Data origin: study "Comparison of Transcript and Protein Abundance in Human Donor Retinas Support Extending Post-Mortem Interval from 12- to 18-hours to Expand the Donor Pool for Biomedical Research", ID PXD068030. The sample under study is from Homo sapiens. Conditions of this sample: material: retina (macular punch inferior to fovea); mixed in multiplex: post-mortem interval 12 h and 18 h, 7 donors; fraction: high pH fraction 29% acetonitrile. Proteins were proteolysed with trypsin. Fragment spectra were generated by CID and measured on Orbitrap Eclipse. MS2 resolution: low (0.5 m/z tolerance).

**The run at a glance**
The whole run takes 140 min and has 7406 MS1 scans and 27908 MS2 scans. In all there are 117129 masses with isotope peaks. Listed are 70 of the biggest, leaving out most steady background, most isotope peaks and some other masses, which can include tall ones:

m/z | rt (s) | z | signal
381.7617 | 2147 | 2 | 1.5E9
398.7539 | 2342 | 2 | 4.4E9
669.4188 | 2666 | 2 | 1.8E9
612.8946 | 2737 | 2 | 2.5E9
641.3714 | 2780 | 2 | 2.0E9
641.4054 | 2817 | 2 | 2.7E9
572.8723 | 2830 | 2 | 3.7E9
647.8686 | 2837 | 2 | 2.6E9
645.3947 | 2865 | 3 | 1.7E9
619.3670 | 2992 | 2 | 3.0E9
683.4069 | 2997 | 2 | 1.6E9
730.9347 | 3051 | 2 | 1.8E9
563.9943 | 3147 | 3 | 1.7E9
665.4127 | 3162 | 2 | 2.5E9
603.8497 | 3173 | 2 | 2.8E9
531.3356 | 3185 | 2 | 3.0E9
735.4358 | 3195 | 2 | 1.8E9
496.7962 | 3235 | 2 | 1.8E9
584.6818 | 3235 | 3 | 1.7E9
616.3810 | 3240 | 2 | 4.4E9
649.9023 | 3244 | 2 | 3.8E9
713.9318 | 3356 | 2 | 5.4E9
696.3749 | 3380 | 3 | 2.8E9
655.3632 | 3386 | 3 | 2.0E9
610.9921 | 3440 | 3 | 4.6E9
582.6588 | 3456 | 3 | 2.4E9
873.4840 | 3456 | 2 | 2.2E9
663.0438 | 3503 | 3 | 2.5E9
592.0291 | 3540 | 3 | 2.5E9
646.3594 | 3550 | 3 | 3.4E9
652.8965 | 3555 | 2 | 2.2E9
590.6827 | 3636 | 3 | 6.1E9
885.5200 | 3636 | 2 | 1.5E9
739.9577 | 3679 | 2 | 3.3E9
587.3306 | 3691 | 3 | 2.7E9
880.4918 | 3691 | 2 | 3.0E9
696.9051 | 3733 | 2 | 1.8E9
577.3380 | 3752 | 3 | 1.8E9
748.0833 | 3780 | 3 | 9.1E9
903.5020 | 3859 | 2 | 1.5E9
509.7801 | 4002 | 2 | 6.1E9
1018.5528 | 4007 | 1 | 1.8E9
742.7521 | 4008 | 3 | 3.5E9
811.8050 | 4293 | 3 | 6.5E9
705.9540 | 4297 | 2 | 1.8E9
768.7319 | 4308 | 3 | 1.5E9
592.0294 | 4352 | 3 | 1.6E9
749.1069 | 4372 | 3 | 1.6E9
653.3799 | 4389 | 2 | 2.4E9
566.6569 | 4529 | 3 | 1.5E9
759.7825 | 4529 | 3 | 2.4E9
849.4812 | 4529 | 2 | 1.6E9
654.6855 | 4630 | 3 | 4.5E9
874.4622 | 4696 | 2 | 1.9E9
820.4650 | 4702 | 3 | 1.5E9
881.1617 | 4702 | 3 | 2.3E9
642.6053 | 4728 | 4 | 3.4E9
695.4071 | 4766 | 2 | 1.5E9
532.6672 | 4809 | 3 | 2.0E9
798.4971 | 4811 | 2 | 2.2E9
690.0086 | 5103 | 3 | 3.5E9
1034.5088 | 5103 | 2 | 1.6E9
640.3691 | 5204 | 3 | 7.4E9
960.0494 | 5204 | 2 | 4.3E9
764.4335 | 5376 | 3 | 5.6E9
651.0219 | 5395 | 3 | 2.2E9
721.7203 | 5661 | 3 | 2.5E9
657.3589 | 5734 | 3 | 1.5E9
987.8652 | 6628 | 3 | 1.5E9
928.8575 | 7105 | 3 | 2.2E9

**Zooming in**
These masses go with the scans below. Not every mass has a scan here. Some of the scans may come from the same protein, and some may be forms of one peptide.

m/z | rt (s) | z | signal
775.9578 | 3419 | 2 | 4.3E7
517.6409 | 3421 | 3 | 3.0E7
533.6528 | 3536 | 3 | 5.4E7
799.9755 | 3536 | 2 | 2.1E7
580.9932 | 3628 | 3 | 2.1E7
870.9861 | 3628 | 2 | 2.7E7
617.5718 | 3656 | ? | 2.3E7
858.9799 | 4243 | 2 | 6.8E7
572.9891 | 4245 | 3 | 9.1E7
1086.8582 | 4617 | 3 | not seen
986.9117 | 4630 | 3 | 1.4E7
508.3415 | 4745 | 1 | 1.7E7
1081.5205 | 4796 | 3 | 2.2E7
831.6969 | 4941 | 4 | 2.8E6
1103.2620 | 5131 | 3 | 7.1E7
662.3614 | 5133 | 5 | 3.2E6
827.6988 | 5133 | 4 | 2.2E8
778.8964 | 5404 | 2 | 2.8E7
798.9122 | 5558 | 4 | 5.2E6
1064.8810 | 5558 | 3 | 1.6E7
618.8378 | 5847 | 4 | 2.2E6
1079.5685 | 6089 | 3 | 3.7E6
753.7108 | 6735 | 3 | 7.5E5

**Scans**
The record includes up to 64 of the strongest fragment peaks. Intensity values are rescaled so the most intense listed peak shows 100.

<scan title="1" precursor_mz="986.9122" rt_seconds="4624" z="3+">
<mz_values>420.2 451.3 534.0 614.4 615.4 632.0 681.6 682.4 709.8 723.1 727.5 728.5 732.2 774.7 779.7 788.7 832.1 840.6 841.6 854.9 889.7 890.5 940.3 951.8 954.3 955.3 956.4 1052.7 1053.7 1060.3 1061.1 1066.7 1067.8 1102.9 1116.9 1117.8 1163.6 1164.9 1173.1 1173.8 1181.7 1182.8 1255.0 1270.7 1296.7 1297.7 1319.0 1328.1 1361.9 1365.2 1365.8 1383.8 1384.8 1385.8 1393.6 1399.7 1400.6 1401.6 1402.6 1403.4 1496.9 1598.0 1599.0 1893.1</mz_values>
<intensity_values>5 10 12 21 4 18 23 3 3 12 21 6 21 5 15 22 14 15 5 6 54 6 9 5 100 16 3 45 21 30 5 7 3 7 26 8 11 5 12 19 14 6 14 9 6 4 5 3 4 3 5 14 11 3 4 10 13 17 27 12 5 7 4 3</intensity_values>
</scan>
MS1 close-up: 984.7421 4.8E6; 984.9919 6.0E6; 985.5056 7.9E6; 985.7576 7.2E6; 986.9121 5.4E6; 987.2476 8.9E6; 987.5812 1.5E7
Sequence: [+304.2071]-DLTK[+304.2071]PVVTISDEPDILYK[+304.2071] (confident, 99%)
Source protein: Small ribosomal subunit protein uS10m (MRPS10, P82664)
Marked peaks: 420.2 b1 | 451.3 y1 | 534.0 b4++ | 614.4 y2 | 615.4 y2 isotope | 632.0 b6++ | 681.6 b7++ | 723.1 b8-H2O++ | 727.5 y3 | 728.5 y3 isotope | 732.2 b8++ | 779.7 b9-H2O++ | 788.7 b9++ | 832.1 b10++ | 840.6 y4 | 841.6 y4 isotope | 889.7 b11++ | 954.3 b12++ | 1052.7 y6 | 1053.7 y6 isotope | 1060.3 b14++ | 1066.7 b4 | 1067.8 b4 isotope | 1116.9 b15++ | 1173.1 b16++ | 1181.7 y7 | 1182.8 y7 isotope | 1255.0 b17++ | 1270.7 y17++ | 1296.7 y8 | 1297.7 y8 isotope | 1361.9 b7 | 1365.8 y9-H2O | 1383.8 y9 | 1384.8 y9 isotope | 1496.9 y10 | 1598.0 y11 | 1599.0 y11 isotope | 1893.1 y14

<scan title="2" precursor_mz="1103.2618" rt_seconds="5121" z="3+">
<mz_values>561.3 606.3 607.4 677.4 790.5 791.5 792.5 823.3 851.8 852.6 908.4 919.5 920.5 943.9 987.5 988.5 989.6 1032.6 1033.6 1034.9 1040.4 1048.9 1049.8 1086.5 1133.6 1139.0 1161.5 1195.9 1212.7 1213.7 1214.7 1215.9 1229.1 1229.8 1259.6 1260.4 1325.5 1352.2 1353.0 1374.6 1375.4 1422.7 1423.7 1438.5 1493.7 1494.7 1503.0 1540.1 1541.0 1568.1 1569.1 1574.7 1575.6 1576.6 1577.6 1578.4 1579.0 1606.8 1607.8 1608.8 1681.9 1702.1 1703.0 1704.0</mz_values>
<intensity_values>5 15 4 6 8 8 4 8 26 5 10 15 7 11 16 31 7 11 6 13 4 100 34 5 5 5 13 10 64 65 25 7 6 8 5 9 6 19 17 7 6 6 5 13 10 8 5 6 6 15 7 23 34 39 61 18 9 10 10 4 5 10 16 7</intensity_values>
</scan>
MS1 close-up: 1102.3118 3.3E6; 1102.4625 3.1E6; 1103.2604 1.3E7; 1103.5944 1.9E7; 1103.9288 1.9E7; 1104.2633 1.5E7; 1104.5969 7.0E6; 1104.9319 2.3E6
Sequence: [+304.2071]-EGDALELTC[+57.0215]EAIGK[+304.2071]PQPVMVTWVR (confident, 99%)
Source protein: Cell adhesion molecule 1 (CADM1, Q9BY67)
Marked peaks: 561.3 y4 | 606.3 b3 | 607.4 b3 isotope | 677.4 b4 | 790.5 b5 | 791.5 y6 | 792.5 y6 isotope | 851.8 y12++ | 908.4 y13++ | 919.5 b6 | 920.5 b6 isotope | 943.9 y14++ | 987.5 y8 | 1032.6 b7 | 1033.6 b7 isotope | 1048.9 b14++ | 1133.6 b8 | 1161.5 b16++ | 1212.7 y10 | 1352.2 y21++ | 1422.7 b10 | 1423.7 b10 isotope | 1493.7 b11 | 1494.7 b11 isotope | 1606.8 b12 | 1607.8 b12 isotope | 1702.1 y12

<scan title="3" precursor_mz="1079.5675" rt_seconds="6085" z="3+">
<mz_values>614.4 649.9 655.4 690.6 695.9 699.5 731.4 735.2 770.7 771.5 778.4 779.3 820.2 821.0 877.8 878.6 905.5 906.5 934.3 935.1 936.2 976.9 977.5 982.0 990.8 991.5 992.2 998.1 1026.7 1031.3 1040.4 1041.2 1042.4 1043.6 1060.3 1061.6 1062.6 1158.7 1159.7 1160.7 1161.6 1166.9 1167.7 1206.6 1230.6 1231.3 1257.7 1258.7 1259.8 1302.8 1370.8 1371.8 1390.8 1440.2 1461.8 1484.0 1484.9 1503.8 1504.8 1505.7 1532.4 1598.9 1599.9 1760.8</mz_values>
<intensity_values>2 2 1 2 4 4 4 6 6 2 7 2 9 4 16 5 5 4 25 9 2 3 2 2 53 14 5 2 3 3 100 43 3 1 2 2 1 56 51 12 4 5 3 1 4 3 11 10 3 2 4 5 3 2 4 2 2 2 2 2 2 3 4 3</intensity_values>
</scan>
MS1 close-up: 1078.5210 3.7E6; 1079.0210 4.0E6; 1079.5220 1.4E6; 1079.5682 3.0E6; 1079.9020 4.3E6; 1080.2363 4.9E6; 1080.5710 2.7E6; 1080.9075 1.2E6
Sequence: [+304.2071]-DNEDGPQHTVAAVDLLVPGVGELFGGGLR (confident, 99%)
Source protein: Asparaginyl-tRNA synthetase (NARS2, Q96I59)
Marked peaks: 699.5 b10++ | 735.2 b11++ | 770.7 b12++ | 778.4 b4 | 779.3 b4 isotope | 820.2 b13++ | 877.8 b14++ | 905.5 y9 | 934.3 b15++ | 990.8 b16++ | 1040.4 b17++ | 1158.7 y12 | 1159.7 y12 isotope | 1166.9 b20++ | 1257.7 y13 | 1258.7 y13 isotope | 1370.8 y14 | 1484.0 y15 | 1598.9 y16

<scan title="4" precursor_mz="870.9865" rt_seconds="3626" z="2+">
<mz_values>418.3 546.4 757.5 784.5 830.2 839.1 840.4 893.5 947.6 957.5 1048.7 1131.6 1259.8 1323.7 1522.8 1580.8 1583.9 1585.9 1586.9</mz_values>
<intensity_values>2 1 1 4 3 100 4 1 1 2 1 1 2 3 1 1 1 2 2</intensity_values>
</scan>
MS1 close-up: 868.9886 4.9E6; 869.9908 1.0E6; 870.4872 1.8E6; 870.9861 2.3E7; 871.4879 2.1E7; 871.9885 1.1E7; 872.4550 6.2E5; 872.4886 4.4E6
Sequence: [+304.2071]-IQM[+15.9949]TYPLQGLTR (probable, 90%)
Source protein: Cell adhesion molecule 1 (CADM1, Q9BY67)
Marked peaks: 418.3 b1 | 546.4 b2 | 784.5 y7 | 947.6 y8 | 957.5 b5 | 1048.7 y9 | 1323.7 y11

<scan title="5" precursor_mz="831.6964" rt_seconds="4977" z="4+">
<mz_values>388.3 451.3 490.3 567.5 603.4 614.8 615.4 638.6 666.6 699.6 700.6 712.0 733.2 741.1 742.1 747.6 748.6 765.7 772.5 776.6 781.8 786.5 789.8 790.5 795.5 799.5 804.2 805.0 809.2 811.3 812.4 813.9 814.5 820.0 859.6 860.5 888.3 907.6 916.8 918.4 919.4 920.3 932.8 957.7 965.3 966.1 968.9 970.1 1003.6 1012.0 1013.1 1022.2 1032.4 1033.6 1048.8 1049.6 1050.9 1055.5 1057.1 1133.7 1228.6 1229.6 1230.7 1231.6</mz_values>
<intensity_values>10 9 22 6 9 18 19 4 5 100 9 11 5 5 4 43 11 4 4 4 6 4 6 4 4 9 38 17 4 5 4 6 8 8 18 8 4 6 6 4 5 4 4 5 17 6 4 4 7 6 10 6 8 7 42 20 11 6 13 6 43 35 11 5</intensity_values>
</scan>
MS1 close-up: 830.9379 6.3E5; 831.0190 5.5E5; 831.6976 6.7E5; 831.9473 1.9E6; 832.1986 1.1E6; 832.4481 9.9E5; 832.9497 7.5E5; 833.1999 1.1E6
Compared with scan 2, this peptide measures about 15.99 Da heavier. The peaks in common include scan 2's b5, b6, b7, b8 and b14++. Shifted by that mass, divided by the ion's charge: scan 2's y8 to 1003.6, y10 to 1228.6, y12++ to 859.6.
Sequence: [+304.2071]-EGDALELTC[+57.0215]EAIGK[+304.2071]PQPVM[+15.9949]VTWVR (probable, 90%)
Source protein: Cell adhesion molecule 1 (CADM1, Q9BY67)
Marked peaks: 614.8 y10++ | 712.0 b10++ | 747.6 b11++ | 772.5 b5-H2O | 790.5 b5 | 804.2 b12++ | 859.6 y12++ | 919.4 b6 | 1003.6 y8 | 1032.4 b7 | 1048.8 b14++ | 1133.7 b8 | 1228.6 y10 | 1229.6 y10 isotope

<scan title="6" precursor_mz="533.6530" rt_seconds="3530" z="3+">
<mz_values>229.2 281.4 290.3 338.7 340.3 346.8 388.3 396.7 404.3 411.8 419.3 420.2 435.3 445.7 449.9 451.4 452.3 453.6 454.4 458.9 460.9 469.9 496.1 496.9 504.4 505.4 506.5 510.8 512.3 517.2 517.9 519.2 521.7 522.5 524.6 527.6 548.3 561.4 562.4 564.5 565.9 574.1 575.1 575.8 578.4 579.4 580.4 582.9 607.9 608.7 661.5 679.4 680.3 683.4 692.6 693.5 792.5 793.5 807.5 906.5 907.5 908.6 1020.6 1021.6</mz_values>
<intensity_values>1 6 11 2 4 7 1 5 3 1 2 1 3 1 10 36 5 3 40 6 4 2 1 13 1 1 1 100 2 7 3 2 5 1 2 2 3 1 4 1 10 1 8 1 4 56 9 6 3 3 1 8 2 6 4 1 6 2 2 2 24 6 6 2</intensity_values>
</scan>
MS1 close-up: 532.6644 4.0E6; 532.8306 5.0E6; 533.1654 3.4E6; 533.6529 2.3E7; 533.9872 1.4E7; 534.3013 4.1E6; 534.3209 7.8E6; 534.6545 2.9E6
Sequence: [+304.2071]-NLM[+15.9949]IDIQK[+304.2071] (confident, 99%)
Source protein: Cell adhesion molecule 1 (CADM1, Q9BY67)
Marked peaks: 290.3 y2++ | 346.8 y3++ | 396.7 b4++ | 404.3 y4++ | 451.4 y1 | 452.3 y1 isotope | 454.4 b5++ | 460.9 y5++ | 510.8 b6++ | 562.4 y2-NH3 | 565.9 b7-H2O++ | 575.1 b7++ | 579.4 y2 | 580.4 y2 isotope | 679.4 b3 | 680.3 b3 isotope | 692.6 y3 | 693.5 y3 isotope | 792.5 b4 | 793.5 b4 isotope | 807.5 y4 | 907.5 b5 | 908.6 b5 isotope | 1020.6 b6 | 1021.6 b6 isotope

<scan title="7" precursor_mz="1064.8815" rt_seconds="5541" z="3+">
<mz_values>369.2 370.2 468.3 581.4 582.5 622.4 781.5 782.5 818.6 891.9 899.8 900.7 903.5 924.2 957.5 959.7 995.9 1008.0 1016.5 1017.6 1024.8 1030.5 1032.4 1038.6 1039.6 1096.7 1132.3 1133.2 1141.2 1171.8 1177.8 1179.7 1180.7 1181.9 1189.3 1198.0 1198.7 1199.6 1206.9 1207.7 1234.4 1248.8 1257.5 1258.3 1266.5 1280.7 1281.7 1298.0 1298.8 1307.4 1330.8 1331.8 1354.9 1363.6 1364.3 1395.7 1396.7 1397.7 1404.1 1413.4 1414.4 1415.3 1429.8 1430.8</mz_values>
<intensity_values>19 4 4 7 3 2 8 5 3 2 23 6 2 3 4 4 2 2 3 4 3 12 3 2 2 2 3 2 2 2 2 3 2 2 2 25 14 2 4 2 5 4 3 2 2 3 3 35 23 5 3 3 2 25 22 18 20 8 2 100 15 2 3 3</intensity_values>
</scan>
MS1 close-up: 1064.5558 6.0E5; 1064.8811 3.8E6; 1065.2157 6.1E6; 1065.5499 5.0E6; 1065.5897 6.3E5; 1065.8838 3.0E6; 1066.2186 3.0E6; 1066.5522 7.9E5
Sequence: [+304.2071]-YFC[+57.0215]QLYTDPPQESYTTITVLVPPR (probable, 90%)
Source protein: Cell adhesion molecule 1 (CADM1, Q9BY67)
Marked peaks: 369.2 y3 | 370.2 y3 isotope | 581.4 y5 | 582.5 y5 isotope | 781.5 y7 | 782.5 y7 isotope | 899.8 y16++ | 903.5 b4 | 924.2 b12++ | 1016.5 b5 | 1096.7 y10 | 1179.7 b6 | 1180.7 b6 isotope | 1198.0 b17-H2O++ or b17-NH3++ | 1298.0 b19-H2O++ | 1363.6 y23++ or b20++ | 1395.7 b8 | 1396.7 b8 isotope

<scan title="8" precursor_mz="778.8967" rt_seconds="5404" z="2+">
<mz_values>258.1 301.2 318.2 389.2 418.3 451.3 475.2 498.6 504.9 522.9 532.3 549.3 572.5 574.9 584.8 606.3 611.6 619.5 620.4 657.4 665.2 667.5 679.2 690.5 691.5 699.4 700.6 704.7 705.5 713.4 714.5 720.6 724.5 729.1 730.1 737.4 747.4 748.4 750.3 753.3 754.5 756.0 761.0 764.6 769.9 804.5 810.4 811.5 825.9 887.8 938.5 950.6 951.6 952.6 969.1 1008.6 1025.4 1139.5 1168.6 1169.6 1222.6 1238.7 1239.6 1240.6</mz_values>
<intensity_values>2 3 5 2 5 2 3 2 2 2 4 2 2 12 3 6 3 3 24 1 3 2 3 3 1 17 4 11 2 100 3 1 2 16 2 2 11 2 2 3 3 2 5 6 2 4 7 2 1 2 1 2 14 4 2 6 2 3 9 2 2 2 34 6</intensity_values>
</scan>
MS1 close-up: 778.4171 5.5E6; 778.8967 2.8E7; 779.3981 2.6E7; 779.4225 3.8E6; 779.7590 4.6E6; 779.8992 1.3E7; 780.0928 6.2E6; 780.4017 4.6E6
Sequence: [+304.2071]-LNSQGFGC[+57.0215]AWL (confident, 99%)
Source protein: Retinoschisin (RS1, O15537)
Marked peaks: 301.2 y2-NH3 | 318.2 y2 | 389.2 y3 | 418.3 b1 | 532.3 b2 | 549.3 y4 | 606.3 y5 | 619.5 b3 | 747.4 b4 | 748.4 b4 isotope | 753.3 y6 | 769.9 p-H2O++ | 804.5 b5 | 810.4 y7 | 811.5 y7 isotope | 951.6 b6 | 952.6 b6 isotope | 1008.6 b7 | 1025.4 y9 | 1139.5 y10 | 1168.6 b8 | 1169.6 b8 isotope | 1239.6 b9 | 1240.6 b9 isotope

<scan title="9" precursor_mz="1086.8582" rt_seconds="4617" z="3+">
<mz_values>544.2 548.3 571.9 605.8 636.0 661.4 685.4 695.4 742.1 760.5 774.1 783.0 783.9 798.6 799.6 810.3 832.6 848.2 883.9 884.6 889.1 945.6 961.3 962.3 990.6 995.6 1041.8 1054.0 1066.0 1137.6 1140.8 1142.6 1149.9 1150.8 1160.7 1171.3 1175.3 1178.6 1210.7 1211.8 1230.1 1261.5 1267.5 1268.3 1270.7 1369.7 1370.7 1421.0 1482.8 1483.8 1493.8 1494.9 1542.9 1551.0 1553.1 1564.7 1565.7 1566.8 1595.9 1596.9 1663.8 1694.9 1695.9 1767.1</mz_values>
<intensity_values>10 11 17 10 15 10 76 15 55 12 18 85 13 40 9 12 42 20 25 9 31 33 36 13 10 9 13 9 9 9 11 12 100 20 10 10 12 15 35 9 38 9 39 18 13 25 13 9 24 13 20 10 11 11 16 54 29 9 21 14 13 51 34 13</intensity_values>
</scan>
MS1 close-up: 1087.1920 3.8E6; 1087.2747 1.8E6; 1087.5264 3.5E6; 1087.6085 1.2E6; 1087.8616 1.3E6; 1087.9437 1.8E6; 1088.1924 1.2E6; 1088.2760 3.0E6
Sequence: [+304.2071]-TYSWDNAQVILVGNK[+304.2071]C[+47.9847]DM[+15.9949]EDER (possible, 45%); alternatively [+304.2071]-TYSWDNAQVLLVGNK[+304.2071]C[+47.9847]DM[+15.9949]EDER (possible, 45%)
Source protein: Ras-related protein Rab-3A (RAB3A, P20336) (or a close relative)
Marked peaks (best match): 548.3 y4 | 636.0 b8++ | 685.4 b9++ | 695.4 y5 | 742.1 b10++ | 783.0 y10++ | 798.6 b11++ | 810.3 y6 | 832.6 y11++ | 848.2 b12++ | 889.1 y12++ | 945.6 y13++ | 961.3 y7 | 962.3 y7 isotope | 1140.8 b15-H2O++ | 1142.6 b7 | 1149.9 b15++ | 1270.7 b8 | 1369.7 b9 | 1370.7 b9 isotope | 1421.0 b19++ | 1482.8 b10 | 1483.8 b10 isotope | 1542.9 b21++ | 1564.7 y10 | 1565.7 y10 isotope | 1595.9 b11 | 1596.9 b11 isotope | 1663.8 y11 | 1694.9 b12 | 1695.9 b12 isotope

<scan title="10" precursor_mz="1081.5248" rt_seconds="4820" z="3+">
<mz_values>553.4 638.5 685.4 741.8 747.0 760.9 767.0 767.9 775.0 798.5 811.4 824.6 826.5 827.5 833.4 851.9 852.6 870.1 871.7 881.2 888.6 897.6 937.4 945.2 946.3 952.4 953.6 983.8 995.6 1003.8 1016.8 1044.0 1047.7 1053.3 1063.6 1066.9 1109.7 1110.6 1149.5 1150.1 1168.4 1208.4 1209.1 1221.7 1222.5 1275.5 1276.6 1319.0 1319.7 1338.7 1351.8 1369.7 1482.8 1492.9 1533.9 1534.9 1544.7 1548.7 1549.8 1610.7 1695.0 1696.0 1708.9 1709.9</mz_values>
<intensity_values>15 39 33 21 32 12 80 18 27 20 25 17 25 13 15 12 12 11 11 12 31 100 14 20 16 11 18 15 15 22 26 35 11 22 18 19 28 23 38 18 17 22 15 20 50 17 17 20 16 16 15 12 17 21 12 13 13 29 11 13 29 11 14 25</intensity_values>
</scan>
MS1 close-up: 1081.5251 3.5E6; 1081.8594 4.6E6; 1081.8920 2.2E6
Sequence: [+304.2071]-TYSWDNAQVILVGNK[+304.2071]C[+47.9847]DMEDER (unlikely, 20%); alternatively [+304.2071]-TYSWDNAQVLLVGNK[+304.2071]C[+47.9847]DMEDER (unlikely, 20%)
Source protein: Ras-related protein Rab-3A (RAB3A, P20336) (or a close relative), if the peptide is right
Marked peaks (best match): 685.4 b9++ | 775.0 y10++ | 798.5 b11++ | 824.6 y11++ | 881.2 y12++ | 937.4 y13++ | 945.2 y7 | 1149.5 b15++ | 1351.8 b9-H2O | 1369.7 b9 | 1482.8 b10 | 1534.9 b21++ | 1548.7 y10 | 1549.8 y10 isotope | 1695.0 b12 | 1696.0 b12 isotope

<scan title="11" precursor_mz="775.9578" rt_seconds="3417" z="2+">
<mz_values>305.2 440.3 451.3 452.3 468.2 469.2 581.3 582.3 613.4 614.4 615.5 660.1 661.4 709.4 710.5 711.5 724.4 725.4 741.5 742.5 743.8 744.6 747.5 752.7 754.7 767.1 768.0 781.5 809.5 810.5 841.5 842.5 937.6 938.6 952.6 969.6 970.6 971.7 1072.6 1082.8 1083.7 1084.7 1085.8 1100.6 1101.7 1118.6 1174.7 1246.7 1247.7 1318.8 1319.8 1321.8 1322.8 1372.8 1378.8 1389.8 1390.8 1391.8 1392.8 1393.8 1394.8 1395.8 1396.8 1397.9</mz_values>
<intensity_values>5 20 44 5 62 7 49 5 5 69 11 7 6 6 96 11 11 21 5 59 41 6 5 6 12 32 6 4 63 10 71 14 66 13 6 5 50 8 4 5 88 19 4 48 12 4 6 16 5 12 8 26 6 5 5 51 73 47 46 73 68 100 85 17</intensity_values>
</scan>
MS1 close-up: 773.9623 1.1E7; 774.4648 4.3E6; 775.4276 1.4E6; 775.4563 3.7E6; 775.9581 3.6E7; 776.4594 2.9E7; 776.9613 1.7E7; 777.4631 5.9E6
Sequence: [+304.2071]-YLEVQYK[+304.2071] (confident, 99%)
Source protein: Cell adhesion molecule 1 (CADM1, Q9BY67)
Marked peaks: 440.3 a1 | 451.3 y1 | 452.3 y1 isotope | 468.2 b1 | 469.2 b1 isotope | 581.3 b2 | 582.3 b2 isotope | 614.4 y2 | 615.5 y2 isotope | 710.5 b3 | 711.5 b3 isotope | 724.4 y3-H2O | 725.4 y3-NH3 | 742.5 y3 | 767.1 p-H2O++ | 781.5 a4 | 809.5 b4 | 810.5 b4 isotope | 841.5 y4 | 842.5 y4 isotope | 937.6 b5 | 938.6 b5 isotope | 952.6 y5-H2O | 970.6 y5 | 971.7 y5 isotope | 1072.6 a6 | 1083.7 y6 | 1084.7 y6 isotope | 1100.6 b6 | 1101.7 b6 isotope

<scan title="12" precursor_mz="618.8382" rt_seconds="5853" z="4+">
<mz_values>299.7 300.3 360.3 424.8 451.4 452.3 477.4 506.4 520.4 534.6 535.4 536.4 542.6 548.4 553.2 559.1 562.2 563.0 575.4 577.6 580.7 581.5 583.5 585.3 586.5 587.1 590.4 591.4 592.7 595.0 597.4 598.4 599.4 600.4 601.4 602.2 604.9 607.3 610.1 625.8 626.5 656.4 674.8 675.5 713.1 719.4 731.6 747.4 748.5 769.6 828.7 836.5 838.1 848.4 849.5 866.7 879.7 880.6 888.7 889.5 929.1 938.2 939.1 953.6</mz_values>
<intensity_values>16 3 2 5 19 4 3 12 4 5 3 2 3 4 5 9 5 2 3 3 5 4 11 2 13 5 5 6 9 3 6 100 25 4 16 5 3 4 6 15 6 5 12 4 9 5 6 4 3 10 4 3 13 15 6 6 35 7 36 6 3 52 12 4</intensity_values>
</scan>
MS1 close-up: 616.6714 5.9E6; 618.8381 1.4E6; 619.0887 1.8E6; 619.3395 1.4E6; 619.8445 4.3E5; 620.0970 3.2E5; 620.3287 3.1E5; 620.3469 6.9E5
Sequence: [+304.2071]-GDLEEYGQDLLHTVFK[+304.2071] (confident, 99%)
Source protein: Nicotinamide phosphoribosyltransferase (NAMPT, P43490)
Marked peaks: 299.7 y2++ | 451.4 y1 | 452.3 y1 isotope | 506.4 b6++ | 590.4 b3 | 598.4 y2 | 599.4 y2 isotope | 713.1 b10++ | 719.4 b4 | 731.6 y10++ | 769.6 b11++ | 838.1 b12++ | 848.4 b5 | 849.5 b5 isotope | 879.7 b13-H2O++ | 888.7 b13++ | 938.2 b14++

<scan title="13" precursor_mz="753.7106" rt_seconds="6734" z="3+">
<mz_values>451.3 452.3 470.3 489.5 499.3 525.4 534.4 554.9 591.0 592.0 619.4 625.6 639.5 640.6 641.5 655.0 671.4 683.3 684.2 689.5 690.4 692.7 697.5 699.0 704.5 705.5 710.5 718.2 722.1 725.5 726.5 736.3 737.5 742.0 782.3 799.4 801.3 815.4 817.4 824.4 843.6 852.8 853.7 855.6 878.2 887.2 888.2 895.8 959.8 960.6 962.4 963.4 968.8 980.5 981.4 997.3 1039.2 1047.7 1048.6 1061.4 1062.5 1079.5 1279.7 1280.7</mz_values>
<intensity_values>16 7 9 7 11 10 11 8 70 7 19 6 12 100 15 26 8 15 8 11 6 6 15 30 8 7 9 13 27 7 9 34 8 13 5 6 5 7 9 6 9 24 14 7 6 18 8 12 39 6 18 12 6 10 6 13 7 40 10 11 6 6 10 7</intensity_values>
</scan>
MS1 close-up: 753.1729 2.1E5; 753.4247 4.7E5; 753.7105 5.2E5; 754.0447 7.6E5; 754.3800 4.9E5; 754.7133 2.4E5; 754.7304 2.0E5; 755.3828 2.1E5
Sequence: [+304.2071]-GLETFSQLVYQDSYGTF (probable, 90%)
Source protein: Beta-hexosaminidase subunit beta (HEXB, P07686)
Marked peaks: 591.0 b8++ | 640.6 b9++ | 671.4 y6-H2O | 689.5 y6 | 690.4 y6 isotope | 722.1 b10++ | 799.4 y7-H2O | 817.4 y7 | 843.6 b12++ | 878.2 b13-H2O++ | 887.2 b13++ | 959.8 b14-H2O++ | 980.5 y8 | 981.4 y8 isotope | 997.3 b15++ | 1047.7 b16++ | 1079.5 y9 | 1279.7 b9 | 1280.7 b9 isotope

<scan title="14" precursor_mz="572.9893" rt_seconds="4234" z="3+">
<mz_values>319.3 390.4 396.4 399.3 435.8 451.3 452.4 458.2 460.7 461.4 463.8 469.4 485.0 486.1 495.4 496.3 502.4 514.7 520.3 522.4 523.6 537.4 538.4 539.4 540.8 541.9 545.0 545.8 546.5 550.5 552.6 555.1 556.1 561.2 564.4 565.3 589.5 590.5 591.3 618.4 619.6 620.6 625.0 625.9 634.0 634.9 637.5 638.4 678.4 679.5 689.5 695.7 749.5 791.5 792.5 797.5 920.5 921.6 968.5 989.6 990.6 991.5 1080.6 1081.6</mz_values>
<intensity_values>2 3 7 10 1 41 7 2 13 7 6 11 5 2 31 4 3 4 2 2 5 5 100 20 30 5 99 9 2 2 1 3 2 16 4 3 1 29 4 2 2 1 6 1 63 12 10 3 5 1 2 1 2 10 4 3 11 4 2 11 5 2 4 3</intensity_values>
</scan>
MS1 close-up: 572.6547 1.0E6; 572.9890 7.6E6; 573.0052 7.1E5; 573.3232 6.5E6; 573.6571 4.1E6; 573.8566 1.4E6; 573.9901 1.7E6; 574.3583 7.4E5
Sequence: [+304.2071]-MELLEC[+57.0215]VSK[+304.2071] (confident, 99%)
Source protein: Retinoschisin (RS1, O15537)
Marked peaks: 319.3 y3++ | 396.4 b4++ | 399.3 y4++ | 451.3 y1 | 452.4 y1 isotope | 460.7 b5++ | 463.8 y5++ | 538.4 y2 | 539.4 y2 isotope | 540.8 b6++ | 590.5 b7++ | 634.0 b8++ | 637.5 y3 | 638.4 y3 isotope | 678.4 b3 | 679.5 b3 isotope | 791.5 b4 | 792.5 b4 isotope | 797.5 y4 | 920.5 b5 | 921.6 b5 isotope | 1080.6 b6 | 1081.6 b6 isotope

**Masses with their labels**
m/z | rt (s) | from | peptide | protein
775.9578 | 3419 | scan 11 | [+304.2071]-YLEVQYK[+304.2071] | CADM1
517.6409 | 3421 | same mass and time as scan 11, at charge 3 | [+304.2071]-YLEVQYK[+304.2071] | CADM1
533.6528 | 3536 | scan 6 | [+304.2071]-NLM[+15.9949]IDIQK[+304.2071] | CADM1
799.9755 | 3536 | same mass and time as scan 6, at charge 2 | [+304.2071]-NLM[+15.9949]IDIQK[+304.2071] | CADM1
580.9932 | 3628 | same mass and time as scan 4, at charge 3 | [+304.2071]-IQM[+15.9949]TYPLQGLTR | CADM1
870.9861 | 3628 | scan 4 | [+304.2071]-IQM[+15.9949]TYPLQGLTR | CADM1
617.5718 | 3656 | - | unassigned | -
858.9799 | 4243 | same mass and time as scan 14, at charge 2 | [+304.2071]-MELLEC[+57.0215]VSK[+304.2071] | RS1
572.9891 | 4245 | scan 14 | [+304.2071]-MELLEC[+57.0215]VSK[+304.2071] | RS1
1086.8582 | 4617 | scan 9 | [+304.2071]-TYSWDNAQVILVGNK[+304.2071]C[+47.9847]DM[+15.9949]EDER (I or L uncertain) | RAB3A (or a close relative)
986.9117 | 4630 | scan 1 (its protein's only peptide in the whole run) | [+304.2071]-DLTK[+304.2071]PVVTISDEPDILYK[+304.2071] | MRPS10 (rests on one peptide)
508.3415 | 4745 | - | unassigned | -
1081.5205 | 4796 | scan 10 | [+304.2071]-TYSWDNAQVILVGNK[+304.2071]C[+47.9847]DMEDER (only a guess) | RAB3A (or a close relative), if the peptide is right
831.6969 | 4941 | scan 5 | [+304.2071]-EGDALELTC[+57.0215]EAIGK[+304.2071]PQPVM[+15.9949]VTWVR | CADM1
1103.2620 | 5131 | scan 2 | [+304.2071]-EGDALELTC[+57.0215]EAIGK[+304.2071]PQPVMVTWVR | CADM1
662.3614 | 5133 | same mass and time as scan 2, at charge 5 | [+304.2071]-EGDALELTC[+57.0215]EAIGK[+304.2071]PQPVMVTWVR | CADM1
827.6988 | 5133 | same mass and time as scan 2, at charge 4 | [+304.2071]-EGDALELTC[+57.0215]EAIGK[+304.2071]PQPVMVTWVR | CADM1
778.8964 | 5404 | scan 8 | [+304.2071]-LNSQGFGC[+57.0215]AWL | RS1
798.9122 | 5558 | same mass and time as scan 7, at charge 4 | [+304.2071]-YFC[+57.0215]QLYTDPPQESYTTITVLVPPR | CADM1
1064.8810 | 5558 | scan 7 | [+304.2071]-YFC[+57.0215]QLYTDPPQESYTTITVLVPPR | CADM1
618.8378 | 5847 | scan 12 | [+304.2071]-GDLEEYGQDLLHTVFK[+304.2071] | NAMPT
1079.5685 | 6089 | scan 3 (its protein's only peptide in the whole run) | [+304.2071]-DNEDGPQHTVAAVDLLVPGVGELFGGGLR | NARS2 (rests on one peptide)
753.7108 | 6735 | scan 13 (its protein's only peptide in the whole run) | [+304.2071]-GLETFSQLVYQDSYGTF | HEXB (rests on one peptide)

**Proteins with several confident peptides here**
- Scans 2, 4, 5, 6, 7 and 11: 5 peptides of Cell adhesion molecule 1 (CADM1, Q9BY67). These scans cover residues 122-153, 236-242 and 247-282 of its 442 residues.
- Scans 8 and 14: 2 peptides of Retinoschisin (RS1, O15537). These scans cover residues 103-113 and 214-222 of its 224 residues.